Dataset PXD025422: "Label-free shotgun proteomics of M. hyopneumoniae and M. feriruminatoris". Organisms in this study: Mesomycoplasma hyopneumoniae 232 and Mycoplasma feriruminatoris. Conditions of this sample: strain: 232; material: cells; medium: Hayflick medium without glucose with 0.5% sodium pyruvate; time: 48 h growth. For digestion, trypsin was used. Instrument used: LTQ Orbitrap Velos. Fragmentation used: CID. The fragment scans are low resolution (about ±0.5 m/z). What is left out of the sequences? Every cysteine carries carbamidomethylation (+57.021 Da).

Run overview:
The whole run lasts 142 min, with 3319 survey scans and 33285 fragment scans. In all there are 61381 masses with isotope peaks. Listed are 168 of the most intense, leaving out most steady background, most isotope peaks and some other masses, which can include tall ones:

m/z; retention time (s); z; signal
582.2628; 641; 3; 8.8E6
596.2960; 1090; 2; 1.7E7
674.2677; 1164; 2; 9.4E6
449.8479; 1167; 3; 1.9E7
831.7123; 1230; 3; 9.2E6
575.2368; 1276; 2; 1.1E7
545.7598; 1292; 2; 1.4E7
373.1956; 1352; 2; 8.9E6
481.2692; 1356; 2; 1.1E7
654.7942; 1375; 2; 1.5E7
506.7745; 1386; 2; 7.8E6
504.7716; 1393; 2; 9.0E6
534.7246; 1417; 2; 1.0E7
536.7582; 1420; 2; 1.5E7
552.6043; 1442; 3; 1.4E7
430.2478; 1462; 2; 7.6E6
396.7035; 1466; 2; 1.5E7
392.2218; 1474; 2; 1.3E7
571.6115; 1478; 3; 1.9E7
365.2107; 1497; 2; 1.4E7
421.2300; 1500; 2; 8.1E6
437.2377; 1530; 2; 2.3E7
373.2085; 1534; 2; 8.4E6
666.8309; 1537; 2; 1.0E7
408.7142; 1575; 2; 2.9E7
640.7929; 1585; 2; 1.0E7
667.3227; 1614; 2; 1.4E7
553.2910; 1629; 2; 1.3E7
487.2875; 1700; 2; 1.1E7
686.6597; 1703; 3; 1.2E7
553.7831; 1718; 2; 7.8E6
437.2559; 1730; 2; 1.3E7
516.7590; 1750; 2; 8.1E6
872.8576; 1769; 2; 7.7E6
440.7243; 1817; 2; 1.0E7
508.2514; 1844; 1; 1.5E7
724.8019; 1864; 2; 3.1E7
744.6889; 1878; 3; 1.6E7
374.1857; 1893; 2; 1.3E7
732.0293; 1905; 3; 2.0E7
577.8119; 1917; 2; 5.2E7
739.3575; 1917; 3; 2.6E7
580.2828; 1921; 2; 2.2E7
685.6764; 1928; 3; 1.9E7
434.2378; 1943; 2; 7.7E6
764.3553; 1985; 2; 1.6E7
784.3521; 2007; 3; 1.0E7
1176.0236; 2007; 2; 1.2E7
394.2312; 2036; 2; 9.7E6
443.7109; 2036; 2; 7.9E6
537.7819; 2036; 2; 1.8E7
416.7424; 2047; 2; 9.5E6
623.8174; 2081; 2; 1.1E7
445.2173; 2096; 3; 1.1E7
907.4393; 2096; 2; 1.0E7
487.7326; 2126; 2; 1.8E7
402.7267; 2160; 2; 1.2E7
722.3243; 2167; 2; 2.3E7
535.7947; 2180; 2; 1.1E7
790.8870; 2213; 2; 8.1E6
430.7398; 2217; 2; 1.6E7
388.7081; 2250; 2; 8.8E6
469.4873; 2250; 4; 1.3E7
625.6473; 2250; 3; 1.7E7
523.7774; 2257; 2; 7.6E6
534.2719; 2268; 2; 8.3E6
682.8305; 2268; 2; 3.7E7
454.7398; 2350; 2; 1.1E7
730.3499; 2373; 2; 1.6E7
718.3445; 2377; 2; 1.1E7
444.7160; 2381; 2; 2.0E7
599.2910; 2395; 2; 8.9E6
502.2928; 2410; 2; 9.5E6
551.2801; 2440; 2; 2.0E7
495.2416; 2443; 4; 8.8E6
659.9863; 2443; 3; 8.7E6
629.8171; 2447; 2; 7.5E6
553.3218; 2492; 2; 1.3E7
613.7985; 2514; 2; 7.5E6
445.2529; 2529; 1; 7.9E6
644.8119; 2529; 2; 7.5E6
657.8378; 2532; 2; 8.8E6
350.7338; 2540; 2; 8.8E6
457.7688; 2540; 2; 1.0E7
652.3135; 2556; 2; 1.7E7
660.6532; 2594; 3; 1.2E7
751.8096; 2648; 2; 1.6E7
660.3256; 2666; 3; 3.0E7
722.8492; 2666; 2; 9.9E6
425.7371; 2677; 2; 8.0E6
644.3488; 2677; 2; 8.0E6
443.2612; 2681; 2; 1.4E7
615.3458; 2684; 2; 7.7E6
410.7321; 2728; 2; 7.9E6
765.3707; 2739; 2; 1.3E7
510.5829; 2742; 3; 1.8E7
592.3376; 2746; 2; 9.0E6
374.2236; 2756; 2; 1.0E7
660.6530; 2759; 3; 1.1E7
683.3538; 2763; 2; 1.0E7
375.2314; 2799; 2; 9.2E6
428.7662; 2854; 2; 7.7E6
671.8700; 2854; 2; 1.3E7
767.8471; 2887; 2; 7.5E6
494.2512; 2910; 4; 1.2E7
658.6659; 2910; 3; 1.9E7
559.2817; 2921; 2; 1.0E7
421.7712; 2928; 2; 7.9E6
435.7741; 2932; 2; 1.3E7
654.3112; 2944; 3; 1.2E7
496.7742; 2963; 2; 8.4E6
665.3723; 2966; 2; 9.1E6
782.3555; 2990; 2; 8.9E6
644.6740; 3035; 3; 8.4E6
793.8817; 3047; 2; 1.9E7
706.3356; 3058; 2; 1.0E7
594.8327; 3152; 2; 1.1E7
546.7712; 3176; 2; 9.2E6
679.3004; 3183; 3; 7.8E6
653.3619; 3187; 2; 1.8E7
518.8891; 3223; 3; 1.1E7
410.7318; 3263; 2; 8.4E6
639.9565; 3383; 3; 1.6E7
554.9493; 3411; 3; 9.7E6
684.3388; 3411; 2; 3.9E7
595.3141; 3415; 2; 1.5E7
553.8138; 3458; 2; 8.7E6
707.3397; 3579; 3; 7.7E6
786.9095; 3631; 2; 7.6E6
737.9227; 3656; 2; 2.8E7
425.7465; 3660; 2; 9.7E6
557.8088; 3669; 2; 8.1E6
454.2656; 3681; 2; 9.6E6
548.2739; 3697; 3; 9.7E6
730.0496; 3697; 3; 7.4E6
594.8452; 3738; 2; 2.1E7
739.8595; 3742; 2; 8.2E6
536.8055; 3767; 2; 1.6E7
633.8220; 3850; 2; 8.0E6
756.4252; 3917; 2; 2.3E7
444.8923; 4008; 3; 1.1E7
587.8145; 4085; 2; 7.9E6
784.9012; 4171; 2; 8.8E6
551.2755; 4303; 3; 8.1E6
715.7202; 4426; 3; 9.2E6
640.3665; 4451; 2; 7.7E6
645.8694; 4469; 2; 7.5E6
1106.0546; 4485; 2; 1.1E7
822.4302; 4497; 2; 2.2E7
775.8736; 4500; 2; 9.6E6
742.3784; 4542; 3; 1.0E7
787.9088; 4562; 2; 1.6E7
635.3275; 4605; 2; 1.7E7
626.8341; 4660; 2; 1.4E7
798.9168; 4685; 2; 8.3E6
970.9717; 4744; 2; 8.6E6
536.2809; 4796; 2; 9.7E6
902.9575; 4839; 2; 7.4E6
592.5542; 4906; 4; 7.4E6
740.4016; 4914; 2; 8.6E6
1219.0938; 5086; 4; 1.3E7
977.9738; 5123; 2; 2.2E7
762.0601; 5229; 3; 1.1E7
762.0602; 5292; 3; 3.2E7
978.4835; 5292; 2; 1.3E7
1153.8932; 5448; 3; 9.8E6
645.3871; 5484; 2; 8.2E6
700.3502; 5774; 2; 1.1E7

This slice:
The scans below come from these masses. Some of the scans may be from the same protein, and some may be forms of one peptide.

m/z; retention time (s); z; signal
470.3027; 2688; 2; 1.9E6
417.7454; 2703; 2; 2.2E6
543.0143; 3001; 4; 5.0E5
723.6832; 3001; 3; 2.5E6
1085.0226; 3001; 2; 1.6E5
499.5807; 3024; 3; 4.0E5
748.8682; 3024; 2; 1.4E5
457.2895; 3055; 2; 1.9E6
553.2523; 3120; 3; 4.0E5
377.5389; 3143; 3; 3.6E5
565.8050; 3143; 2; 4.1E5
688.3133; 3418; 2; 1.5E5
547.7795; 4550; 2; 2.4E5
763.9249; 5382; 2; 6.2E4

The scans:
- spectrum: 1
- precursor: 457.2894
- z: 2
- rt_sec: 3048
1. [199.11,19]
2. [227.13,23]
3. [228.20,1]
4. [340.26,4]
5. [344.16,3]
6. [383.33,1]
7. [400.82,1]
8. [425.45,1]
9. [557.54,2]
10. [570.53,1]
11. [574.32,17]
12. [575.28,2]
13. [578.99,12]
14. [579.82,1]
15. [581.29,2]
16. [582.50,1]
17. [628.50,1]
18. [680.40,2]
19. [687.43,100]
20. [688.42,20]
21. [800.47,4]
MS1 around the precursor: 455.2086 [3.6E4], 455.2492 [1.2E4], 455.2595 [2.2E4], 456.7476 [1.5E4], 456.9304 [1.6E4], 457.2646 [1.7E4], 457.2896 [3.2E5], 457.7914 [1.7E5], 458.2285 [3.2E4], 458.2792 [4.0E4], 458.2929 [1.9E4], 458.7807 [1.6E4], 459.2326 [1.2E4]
Call: IIIINAEK
Certainty: 90%
Source protein: Large ribosomal subunit protein uL13 (rplM, Q5ZZN5, Mesomycoplasma hyopneumoniae)
Ion assignments: 687.43 y6; 227.13 b2; 688.42 y6 iso1; 199.11 a2; 574.32 y5; 340.26 b3; 800.47 y7; 344.16 y6^2; 575.28 y5 iso1

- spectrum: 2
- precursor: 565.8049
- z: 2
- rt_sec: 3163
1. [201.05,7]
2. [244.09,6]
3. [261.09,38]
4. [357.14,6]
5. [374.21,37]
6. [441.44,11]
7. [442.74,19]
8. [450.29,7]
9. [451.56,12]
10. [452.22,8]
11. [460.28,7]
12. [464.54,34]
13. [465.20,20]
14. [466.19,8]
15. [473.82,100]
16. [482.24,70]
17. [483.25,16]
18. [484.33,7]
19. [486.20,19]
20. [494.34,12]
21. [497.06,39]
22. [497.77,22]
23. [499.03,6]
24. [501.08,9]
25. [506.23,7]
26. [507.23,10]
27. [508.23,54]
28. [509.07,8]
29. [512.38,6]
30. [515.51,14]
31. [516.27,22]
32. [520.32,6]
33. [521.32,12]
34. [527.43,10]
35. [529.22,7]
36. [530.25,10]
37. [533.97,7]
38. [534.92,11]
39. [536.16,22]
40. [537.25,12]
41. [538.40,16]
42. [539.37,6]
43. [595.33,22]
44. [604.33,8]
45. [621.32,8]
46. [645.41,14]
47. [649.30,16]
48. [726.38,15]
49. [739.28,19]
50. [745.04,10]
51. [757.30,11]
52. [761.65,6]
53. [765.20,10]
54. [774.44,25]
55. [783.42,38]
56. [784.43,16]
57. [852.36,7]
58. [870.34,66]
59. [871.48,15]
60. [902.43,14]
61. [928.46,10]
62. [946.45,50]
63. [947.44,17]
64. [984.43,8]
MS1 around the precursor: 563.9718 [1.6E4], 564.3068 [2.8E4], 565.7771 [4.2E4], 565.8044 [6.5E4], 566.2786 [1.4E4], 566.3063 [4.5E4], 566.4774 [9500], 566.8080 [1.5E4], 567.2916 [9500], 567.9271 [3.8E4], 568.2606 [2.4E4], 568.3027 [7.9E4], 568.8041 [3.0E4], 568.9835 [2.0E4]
Call: AIYGMIPHTK
Certainty: 99%
Source protein: Large ribosomal subunit protein uL13 (rplM, Q5ZZN5, Mesomycoplasma hyopneumoniae)
Ion assignments: 473.82 y8^2; 482.24 y4; 946.45 y8; 783.42 y7; 536.16 b5; 595.33 y5; 465.20 y4-NH3; 947.44 y8 iso1; 784.43 y7 iso1; 649.30 b6; 483.25 y4 iso1; 726.38 y6; 928.46 y8-H2O; 530.25 y9^2; 984.43 b9; 621.32 a6; 466.19 y4-NH3 iso1

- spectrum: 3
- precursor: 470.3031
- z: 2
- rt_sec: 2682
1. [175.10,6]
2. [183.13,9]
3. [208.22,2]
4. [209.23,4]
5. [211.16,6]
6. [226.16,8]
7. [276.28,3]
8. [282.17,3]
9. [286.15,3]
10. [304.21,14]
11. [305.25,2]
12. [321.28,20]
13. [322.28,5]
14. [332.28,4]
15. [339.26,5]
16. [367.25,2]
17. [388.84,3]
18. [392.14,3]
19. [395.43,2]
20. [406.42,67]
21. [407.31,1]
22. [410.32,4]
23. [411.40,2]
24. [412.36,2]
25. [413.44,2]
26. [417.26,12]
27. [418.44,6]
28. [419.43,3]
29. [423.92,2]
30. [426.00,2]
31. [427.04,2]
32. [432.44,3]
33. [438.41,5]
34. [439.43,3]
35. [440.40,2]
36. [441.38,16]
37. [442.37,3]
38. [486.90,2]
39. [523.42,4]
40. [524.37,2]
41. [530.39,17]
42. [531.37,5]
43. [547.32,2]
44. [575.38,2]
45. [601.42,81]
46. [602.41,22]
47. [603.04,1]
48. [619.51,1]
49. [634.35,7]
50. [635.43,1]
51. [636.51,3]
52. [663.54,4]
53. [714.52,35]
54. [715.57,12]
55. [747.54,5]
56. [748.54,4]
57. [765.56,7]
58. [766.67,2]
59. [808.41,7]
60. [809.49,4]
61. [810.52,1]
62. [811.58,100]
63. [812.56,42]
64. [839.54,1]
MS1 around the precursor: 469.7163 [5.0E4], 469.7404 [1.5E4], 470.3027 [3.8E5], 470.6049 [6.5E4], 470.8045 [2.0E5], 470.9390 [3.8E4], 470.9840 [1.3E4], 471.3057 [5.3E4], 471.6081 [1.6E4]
Call: KPIALLER
Certainty: 99%
Source protein: Large ribosomal subunit protein uL13 (rplM, Q5ZZN5, Mesomycoplasma hyopneumoniae)
Ion assignments: 811.58 y7; 601.42 y5; 406.42 y7^2; 812.56 y7 iso1; 714.52 y6; 602.41 y5 iso1; 321.28 b3-H2O; 530.39 y4; 304.21 y2; 417.26 y3; 715.57 y6 iso1; 226.16 b2; 765.56 b7; 175.10 y1; 747.54 b7-H2O; 531.37 y4 iso1; 339.26 b3; 209.23 b2-NH3; 523.42 b5; 410.32 b4; 286.15 y2-H2O; 636.51 b6; 766.67 b7 iso1; 208.22 b2-H2O; 524.37 b5 iso1; 619.51 b6-NH3

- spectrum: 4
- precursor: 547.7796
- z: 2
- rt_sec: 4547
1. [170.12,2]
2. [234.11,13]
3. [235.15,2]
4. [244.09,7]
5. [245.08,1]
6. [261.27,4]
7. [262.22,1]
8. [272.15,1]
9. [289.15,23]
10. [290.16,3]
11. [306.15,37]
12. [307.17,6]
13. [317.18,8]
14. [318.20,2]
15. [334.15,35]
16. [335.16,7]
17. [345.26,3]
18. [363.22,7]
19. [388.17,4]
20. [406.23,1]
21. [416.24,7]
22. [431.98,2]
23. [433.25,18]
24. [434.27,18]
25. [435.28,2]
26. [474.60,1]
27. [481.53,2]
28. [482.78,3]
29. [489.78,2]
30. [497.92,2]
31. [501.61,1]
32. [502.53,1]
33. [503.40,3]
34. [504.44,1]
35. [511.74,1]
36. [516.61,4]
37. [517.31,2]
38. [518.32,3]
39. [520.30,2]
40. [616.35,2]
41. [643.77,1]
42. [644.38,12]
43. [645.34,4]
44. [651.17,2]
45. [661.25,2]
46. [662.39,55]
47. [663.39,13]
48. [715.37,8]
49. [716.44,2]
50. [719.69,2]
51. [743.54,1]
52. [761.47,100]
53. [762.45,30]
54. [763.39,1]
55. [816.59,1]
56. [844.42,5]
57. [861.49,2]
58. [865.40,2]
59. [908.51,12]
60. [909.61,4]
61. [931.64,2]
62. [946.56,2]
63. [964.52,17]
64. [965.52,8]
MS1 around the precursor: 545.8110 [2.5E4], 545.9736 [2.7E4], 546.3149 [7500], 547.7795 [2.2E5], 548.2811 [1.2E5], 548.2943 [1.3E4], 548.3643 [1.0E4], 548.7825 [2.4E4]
Call: WFVIDAESK
Certainty: 99%
Source protein: Large ribosomal subunit protein uL13 (rplM, Q5ZZN5, Mesomycoplasma hyopneumoniae)
Ion assignments: 761.47 y7; 662.39 y6; 306.15 a2; 334.15 b2; 762.45 y7 iso1; 434.27 y4; 433.25 b3; 663.39 y6 iso1; 234.11 y2; 908.51 y8; 644.38 y6-H2O; 317.18 b2-NH3; 715.37 b6-NH3; 363.22 y3; 844.42 b7-NH3; 909.61 y8 iso1; 518.32 a4; 345.26 y3-H2O; 716.44 b6-NH3 iso1; 435.28 y4 iso1; 661.25 b5; 861.49 b7

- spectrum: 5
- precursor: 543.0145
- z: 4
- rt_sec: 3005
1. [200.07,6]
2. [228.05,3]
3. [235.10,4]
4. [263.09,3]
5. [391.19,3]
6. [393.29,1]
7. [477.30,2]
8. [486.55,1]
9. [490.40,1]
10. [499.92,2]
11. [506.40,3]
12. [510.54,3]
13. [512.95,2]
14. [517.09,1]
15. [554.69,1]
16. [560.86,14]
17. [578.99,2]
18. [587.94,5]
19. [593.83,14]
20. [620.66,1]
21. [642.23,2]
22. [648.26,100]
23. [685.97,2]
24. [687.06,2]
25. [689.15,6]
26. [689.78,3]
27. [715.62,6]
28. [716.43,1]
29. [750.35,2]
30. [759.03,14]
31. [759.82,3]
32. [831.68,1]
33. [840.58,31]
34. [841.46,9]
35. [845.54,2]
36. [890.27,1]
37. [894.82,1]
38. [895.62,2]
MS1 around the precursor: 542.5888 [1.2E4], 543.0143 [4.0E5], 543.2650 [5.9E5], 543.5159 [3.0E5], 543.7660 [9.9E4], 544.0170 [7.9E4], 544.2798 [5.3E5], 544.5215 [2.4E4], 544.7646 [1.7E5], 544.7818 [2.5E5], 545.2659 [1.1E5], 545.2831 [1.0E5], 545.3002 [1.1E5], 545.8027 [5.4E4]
Call: NLYVYSGSEHPHLGQNPEK
Certainty: 99%
Source protein: Large ribosomal subunit protein uL13 (rplM, Q5ZZN5, Mesomycoplasma hyopneumoniae)
Ion assignments: 648.26 y17^3; 840.58 y15^2; 593.83 y16^3 or b16-H2O^3; 560.86 y15^3; 759.03 y14^2; 200.07 a2; 715.62 y13^2; 391.19 b3; 228.05 b2; 506.40 y14^3; 510.54 y9^2

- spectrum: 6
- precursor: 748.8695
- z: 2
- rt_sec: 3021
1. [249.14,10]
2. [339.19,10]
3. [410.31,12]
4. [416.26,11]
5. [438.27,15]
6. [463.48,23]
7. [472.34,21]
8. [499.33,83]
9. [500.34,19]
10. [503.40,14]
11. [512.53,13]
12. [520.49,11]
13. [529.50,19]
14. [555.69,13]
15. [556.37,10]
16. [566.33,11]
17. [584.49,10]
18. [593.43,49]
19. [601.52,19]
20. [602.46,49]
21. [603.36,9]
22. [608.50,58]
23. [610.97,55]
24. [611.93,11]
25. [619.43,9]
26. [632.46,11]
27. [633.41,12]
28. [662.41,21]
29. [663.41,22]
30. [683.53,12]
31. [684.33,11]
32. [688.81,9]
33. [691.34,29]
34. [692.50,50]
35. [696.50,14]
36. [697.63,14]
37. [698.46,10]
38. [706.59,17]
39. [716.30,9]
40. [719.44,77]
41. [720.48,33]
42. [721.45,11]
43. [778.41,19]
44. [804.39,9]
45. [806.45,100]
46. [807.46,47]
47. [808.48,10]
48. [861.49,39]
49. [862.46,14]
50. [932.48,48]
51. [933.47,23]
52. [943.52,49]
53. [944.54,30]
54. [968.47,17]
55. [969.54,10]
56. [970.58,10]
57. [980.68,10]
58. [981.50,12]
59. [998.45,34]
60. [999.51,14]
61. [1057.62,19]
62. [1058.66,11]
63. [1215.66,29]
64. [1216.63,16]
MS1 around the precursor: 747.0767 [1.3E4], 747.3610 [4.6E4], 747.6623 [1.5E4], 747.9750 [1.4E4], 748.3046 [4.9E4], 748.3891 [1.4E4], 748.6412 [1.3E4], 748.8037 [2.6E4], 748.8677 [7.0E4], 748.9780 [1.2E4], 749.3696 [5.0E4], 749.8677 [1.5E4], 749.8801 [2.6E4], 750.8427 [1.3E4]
Call: LYYNHSGYPGGLR
Certainty: 99%
Source protein: Large ribosomal subunit protein uL13 (rplM, Q5ZZN5, Mesomycoplasma hyopneumoniae)
Ion assignments: 806.45 y8; 499.33 y5; 719.44 y7; 610.97 y11^2; 692.50 y12^2; 943.52 y9; 807.46 y8 iso1; 998.45 b8; 720.48 y7 iso1; 944.54 y9 iso1; 691.34 b5; 663.41 a5; 472.34 y9^2; 662.41 y6; 1057.62 y10; 529.50 y10^2; 500.34 y5 iso1; 778.41 b6; 999.51 b8 iso1; 981.50 b8-NH3; 1058.66 y10 iso1; 249.14 a2

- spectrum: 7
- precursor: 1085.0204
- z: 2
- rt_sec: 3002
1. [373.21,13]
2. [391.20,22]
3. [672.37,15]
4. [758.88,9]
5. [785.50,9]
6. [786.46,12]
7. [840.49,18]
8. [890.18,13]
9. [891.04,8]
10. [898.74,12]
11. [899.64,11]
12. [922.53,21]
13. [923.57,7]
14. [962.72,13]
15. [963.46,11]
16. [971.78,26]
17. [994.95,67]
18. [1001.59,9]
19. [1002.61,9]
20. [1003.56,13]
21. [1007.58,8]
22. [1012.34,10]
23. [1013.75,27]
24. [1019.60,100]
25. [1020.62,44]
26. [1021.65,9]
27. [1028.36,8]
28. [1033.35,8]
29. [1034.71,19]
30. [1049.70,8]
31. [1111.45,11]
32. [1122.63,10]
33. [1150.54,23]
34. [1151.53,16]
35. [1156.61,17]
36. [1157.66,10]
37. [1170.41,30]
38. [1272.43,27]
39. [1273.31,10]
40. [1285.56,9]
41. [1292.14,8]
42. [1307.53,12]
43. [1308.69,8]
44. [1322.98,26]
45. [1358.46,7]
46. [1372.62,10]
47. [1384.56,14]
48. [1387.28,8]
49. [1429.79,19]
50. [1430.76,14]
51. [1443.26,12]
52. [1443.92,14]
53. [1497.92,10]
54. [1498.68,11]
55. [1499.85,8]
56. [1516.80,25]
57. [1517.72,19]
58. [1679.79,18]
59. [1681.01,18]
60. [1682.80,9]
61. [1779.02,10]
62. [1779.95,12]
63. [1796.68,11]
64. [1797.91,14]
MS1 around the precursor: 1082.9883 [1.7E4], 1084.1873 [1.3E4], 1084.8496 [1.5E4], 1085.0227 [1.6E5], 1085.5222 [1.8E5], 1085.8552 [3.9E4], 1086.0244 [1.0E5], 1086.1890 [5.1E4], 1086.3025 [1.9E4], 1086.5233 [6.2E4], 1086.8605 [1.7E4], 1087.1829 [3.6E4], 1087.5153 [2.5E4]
The same neutral mass as scan 5, in a different charge state and at about the same time. Shared peaks include that scan's b3, y14^2 and y15^2.
Call: NLYVYSGSEHPHLGQNPEK
Certainty: 99%
Source protein: Large ribosomal subunit protein uL13 (rplM, Q5ZZN5, Mesomycoplasma hyopneumoniae)
Ion assignments: 1019.60 y9; 1020.62 y9 iso1; 971.78 y17^2; 1516.80 y14; 1150.54 b10; 391.20 b3; 922.53 y8; 1517.72 y14 iso1; 1429.79 y13; 840.49 y15^2; 1679.79 y15; 1156.61 y10; 1151.53 b10 iso1; 672.37 y6; 1384.56 b12; 1430.76 y13 iso1; 373.21 y3 or b3-H2O; 890.18 y16^2 or b16-H2O^2; 1779.95 y16 iso1; 1779.02 y16; 1157.66 y10 iso1; 1372.62 y12; 1285.56 y11; 1682.80 b15; 758.88 y14^2; 785.50 y7; 1001.59 y9-H2O; 1028.36 y18^2; 923.57 y8 iso1

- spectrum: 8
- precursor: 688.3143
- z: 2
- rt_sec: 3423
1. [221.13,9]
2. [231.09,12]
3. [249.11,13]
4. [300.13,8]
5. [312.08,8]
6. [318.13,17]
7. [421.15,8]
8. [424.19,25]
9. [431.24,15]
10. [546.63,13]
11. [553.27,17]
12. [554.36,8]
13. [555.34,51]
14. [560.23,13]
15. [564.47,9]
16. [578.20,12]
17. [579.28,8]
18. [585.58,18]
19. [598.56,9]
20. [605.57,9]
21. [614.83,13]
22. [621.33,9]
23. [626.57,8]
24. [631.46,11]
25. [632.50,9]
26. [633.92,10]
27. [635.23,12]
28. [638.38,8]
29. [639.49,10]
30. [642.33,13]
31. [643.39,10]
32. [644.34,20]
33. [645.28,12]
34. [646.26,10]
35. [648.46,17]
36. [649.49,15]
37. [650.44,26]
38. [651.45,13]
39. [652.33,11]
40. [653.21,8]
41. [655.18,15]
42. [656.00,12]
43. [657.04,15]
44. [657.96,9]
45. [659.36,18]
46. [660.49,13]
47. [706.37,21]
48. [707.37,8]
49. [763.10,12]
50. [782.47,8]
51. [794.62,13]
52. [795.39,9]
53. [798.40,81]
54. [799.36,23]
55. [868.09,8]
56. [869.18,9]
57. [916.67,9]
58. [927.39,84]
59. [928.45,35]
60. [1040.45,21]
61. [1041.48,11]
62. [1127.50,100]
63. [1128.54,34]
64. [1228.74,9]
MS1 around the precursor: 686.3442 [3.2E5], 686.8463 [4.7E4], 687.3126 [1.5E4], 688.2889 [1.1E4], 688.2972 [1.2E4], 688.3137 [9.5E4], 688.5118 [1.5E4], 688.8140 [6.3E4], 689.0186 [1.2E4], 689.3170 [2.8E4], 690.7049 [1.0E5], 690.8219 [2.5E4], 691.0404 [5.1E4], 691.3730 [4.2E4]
Call: FTSLEMNEYNK
Certainty: 99%
Source protein: Ribonuclease (Q6Q9H5, Mesomycoplasma hyopneumoniae)
Ion assignments: 1127.50 y9; 927.39 y7; 798.40 y6; 555.34 y9-H2O^2; 928.45 y7 iso1; 1128.54 y9 iso1; 424.19 y3; 799.36 y6 iso1; 1040.45 y8; 318.13 b3-H2O; 553.27 y4; 431.24 b4-H2O; 560.23 b5-H2O; 249.11 b2; 614.83 y10^2; 578.20 b5; 231.09 b2-H2O; 1041.48 y8 iso1; 564.47 y9^2; 221.13 a2; 421.15 a4; 554.36 y4 iso1

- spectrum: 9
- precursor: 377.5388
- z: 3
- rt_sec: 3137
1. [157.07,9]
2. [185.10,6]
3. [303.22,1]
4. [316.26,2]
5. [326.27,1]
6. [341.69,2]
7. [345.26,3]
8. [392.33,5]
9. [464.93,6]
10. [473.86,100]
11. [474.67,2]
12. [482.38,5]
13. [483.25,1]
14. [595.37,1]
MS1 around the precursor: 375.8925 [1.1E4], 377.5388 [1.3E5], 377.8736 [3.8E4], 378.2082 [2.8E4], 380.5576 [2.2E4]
The same neutral mass as scan 2, at another charge and at about the same time. Recurring here: scan 2's y4, y5 and y8^2.
Call: AIYGMIPHTK
Certainty: 90%
Source protein: Large ribosomal subunit protein uL13 (rplM, Q5ZZN5, Mesomycoplasma hyopneumoniae)
Ion assignments: 473.86 y8^2; 157.07 a2; 464.93 y8-H2O^2; 185.10 b2; 392.33 y7^2; 482.38 y4; 595.37 y5; 483.25 y4 iso1

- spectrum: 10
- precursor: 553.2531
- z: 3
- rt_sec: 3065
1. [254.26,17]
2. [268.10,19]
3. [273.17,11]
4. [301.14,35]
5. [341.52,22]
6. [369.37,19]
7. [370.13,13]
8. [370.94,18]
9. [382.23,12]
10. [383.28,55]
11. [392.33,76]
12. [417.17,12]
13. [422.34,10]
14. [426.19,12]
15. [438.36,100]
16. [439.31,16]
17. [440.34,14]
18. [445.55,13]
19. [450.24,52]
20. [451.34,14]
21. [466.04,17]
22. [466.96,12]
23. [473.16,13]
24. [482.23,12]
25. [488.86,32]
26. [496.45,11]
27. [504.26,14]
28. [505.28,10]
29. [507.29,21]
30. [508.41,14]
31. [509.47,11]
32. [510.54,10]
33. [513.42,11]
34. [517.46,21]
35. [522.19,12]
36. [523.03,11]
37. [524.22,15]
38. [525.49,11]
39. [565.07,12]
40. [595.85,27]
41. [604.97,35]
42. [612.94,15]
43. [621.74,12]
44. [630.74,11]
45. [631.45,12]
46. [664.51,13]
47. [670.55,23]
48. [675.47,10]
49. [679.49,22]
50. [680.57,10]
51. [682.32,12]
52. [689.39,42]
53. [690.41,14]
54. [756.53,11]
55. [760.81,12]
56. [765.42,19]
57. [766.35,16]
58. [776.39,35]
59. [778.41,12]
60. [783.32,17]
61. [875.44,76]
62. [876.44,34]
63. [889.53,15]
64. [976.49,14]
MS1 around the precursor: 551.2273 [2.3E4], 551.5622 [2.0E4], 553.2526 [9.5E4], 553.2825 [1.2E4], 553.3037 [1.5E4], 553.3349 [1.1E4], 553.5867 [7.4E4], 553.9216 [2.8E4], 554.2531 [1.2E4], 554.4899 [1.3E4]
Call: HYPHFTPNVDMGDK
Certainty: 99%
Source protein: Large ribosomal subunit protein uL13 (rplM, Q5ZZN5, Mesomycoplasma hyopneumoniae)
Ion assignments: 438.36 y8^2; 875.44 y8; 392.33 b6^2; 450.24 y4; 301.14 b2; 604.97 b10^2; 876.44 y8 iso1; 488.86 y9^2; 670.55 b11^2 or y12-H2O^2; 679.49 y12^2; 765.42 b6-H2O; 268.10 b4^2; 783.32 b6; 976.49 y9; 451.34 y4 iso1; 760.81 y13^2; 778.41 y7; 565.07 y5; 682.32 b5; 630.74 y11^2; 756.53 b13^2; 273.17 a2

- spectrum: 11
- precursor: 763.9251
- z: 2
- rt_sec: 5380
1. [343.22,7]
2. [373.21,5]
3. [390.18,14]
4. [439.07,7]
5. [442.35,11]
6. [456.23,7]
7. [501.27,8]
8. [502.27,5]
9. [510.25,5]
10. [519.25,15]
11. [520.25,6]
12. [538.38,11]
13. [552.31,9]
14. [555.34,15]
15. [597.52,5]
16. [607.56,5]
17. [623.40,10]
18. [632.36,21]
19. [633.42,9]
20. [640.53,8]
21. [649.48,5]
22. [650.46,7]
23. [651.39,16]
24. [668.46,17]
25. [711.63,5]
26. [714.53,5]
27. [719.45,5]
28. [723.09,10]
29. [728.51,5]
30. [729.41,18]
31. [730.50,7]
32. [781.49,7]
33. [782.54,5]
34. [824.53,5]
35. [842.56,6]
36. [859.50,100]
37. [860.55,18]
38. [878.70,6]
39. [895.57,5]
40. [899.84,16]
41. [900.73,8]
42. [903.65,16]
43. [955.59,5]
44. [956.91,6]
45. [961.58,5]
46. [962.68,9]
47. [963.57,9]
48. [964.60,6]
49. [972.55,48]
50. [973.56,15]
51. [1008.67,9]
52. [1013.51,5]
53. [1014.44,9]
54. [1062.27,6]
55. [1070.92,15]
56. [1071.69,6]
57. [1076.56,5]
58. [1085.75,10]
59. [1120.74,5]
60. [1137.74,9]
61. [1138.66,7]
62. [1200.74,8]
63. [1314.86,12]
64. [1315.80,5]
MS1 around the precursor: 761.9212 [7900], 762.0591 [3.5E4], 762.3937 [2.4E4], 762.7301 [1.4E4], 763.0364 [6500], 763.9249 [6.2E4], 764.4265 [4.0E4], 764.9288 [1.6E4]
Call: VLNDLILNLENEK
Certainty: 99%
Source protein: Ribonuclease (Q6Q9H5, Mesomycoplasma hyopneumoniae)
Ion assignments: 859.50 y7; 972.55 y8; 632.36 y5; 860.55 y7 iso1; 729.41 y6-NH3; 668.46 b6; 651.39 b6-NH3; 519.25 y4; 555.34 b5; 973.56 y8 iso1; 390.18 y3; 1314.86 y11; 538.38 b5-NH3; 442.35 b4; 1085.75 y9; 1137.74 b10; 1008.67 b9; 633.42 y5 iso1; 501.27 y4-H2O; 1200.74 y10; 650.46 b6-H2O; 781.49 b7; 1138.66 b10 iso1; 730.50 y6-NH3 iso1; 520.25 y4 iso1; 842.56 y7-NH3; 714.53 y12^2; 728.51 y6-H2O; 895.57 b8; 373.21 y3-NH3; 1120.74 b10-NH3; 1315.80 y11 iso1; 955.59 y8-NH3

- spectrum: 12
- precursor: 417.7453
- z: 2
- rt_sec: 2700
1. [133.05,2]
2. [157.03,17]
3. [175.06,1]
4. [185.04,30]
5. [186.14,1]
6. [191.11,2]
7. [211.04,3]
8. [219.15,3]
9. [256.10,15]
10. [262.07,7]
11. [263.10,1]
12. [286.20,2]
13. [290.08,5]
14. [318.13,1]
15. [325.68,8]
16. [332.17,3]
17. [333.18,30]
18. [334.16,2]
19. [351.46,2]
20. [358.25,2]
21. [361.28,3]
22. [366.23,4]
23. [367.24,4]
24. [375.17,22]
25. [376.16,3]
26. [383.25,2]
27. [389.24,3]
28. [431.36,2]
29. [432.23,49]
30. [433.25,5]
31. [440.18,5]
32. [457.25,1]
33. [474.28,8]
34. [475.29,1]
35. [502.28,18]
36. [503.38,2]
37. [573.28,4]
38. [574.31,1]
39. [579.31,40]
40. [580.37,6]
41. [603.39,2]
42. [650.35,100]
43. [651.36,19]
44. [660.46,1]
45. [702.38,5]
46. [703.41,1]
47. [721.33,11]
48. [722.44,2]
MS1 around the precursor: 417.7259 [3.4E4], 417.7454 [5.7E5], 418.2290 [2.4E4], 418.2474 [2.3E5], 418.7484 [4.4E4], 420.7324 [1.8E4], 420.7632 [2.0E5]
Call: LAAFVASR
Certainty: 99%
Source protein: Large ribosomal subunit protein uL13 (rplM, Q5ZZN5, Mesomycoplasma hyopneumoniae)
Ion assignments: 650.35 y6; 432.23 y4; 579.31 y5; 185.04 b2; 333.18 y3; 375.17 a4; 651.36 y6 iso1; 502.28 b5; 157.03 y1-H2O or a2; 256.10 b3; 721.33 y7; 325.68 y6^2; 474.28 a5; 262.07 y2; 580.37 y5 iso1; 433.25 y4 iso1; 290.08 y5^2; 573.28 b6; 361.28 y7^2; 503.38 b5 iso1; 722.44 y7 iso1; 175.06 y1; 574.31 b6 iso1

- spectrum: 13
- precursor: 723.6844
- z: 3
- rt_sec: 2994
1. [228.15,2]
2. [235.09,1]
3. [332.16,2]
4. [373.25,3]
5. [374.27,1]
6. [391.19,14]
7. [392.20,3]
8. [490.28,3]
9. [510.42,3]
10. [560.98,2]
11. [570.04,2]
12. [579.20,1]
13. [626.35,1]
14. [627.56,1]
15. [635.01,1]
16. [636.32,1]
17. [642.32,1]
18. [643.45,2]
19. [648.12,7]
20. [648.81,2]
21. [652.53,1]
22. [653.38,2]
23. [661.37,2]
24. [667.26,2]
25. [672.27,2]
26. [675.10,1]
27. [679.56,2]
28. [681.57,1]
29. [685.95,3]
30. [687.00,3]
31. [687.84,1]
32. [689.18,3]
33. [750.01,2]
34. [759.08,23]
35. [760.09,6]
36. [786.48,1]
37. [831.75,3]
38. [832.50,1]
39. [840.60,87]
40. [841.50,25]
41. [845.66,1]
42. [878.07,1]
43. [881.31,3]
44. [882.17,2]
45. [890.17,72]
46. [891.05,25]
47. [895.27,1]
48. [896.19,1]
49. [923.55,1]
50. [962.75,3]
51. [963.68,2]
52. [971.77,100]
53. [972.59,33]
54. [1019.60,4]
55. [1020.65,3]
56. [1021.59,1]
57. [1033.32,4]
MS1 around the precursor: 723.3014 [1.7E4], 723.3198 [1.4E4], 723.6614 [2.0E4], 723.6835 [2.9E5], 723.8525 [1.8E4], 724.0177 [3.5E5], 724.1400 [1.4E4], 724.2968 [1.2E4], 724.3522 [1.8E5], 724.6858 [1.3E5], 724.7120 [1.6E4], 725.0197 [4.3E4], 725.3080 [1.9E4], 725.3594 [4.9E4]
The same neutral mass as scan 5, in a different charge state and at about the same time. Recurring here: scan 5's b3, y9^2, y14^2, y15^2 and y17^3.
Call: NLYVYSGSEHPHLGQNPEK
Certainty: 99%
Source protein: Large ribosomal subunit protein uL13 (rplM, Q5ZZN5, Mesomycoplasma hyopneumoniae)
Ion assignments: 971.77 y17^2; 840.60 y15^2; 890.17 y16^2; 759.08 y14^2; 391.19 b3; 648.12 y17^3; 1019.60 y9; 490.28 b4; 392.20 b3 iso1; 510.42 y9^2; 1020.65 y9 iso1; 672.27 y6

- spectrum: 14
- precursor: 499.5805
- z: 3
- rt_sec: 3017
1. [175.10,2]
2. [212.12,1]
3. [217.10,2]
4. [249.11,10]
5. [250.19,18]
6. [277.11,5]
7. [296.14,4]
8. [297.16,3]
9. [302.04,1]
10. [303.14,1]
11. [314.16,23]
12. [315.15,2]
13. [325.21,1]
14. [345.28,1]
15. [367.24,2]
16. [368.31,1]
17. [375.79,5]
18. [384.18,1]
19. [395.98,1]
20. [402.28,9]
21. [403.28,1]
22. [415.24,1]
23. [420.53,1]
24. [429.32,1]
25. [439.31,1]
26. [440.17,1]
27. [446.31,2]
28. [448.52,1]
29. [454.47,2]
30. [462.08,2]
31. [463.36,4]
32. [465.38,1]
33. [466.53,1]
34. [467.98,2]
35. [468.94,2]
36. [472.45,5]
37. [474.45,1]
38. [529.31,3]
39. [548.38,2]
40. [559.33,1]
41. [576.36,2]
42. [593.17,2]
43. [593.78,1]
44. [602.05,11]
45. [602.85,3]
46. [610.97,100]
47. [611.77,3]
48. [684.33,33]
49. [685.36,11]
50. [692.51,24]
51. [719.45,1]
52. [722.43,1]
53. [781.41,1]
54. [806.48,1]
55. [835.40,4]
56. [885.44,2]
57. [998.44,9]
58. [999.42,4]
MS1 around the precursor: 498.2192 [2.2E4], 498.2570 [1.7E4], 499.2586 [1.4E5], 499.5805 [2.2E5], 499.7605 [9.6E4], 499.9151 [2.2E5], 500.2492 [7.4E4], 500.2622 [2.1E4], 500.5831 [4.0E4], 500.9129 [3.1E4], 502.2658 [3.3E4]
The same neutral mass as scan 6, at another charge and at about the same time. The peaks in common include scan 6's b8, y9^2, y10^2, y11^2 and y12^2.
Call: LYYNHSGYPGGLR
Certainty: 99%
Source protein: Large ribosomal subunit protein uL13 (rplM, Q5ZZN5, Mesomycoplasma hyopneumoniae)
Ion assignments: 610.97 y11^2; 692.51 y12^2; 250.19 y5^2; 602.05 y11-H2O^2; 249.11 a2; 998.44 b8; 402.28 y4; 277.11 b2; 472.45 y9^2; 463.36 y9-H2O^2; 999.42 b8 iso1; 835.40 b7; 529.31 y10^2; 403.28 y4 iso1

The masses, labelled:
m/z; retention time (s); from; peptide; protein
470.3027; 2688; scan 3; KPIALLER; rplM
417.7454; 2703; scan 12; LAAFVASR; rplM
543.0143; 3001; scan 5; NLYVYSGSEHPHLGQNPEK; rplM
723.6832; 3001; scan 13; NLYVYSGSEHPHLGQNPEK; rplM
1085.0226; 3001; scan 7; NLYVYSGSEHPHLGQNPEK; rplM
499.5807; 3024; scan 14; LYYNHSGYPGGLR; rplM
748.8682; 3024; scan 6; LYYNHSGYPGGLR; rplM
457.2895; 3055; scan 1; IIIINAEK; rplM
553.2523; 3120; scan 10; HYPHFTPNVDMGDK; rplM
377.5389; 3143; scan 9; AIYGMIPHTK; rplM
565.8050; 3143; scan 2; AIYGMIPHTK; rplM
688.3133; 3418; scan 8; FTSLEMNEYNK; Ribonuclease (Q6Q9H5)
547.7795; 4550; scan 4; WFVIDAESK; rplM
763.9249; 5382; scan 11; VLNDLILNLENEK; Ribonuclease (Q6Q9H5)

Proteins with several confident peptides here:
- Scans 1, 2, 3, 4, 5, 6, 7, 9, 10, 12, 13 and 14: 8 peptides of Large ribosomal subunit protein uL13 (rplM, Q5ZZN5, Mesomycoplasma hyopneumoniae). These scans cover residues 16-24, 29-36, 41-62, 74-86, 97-114 and 122-140 of its 144 residues.
- Scans 8 and 11: 2 peptides of Ribonuclease (Q6Q9H5, Mesomycoplasma hyopneumoniae). These scans cover residues 1140-1150 and 1169-1181 of its 1182 residues.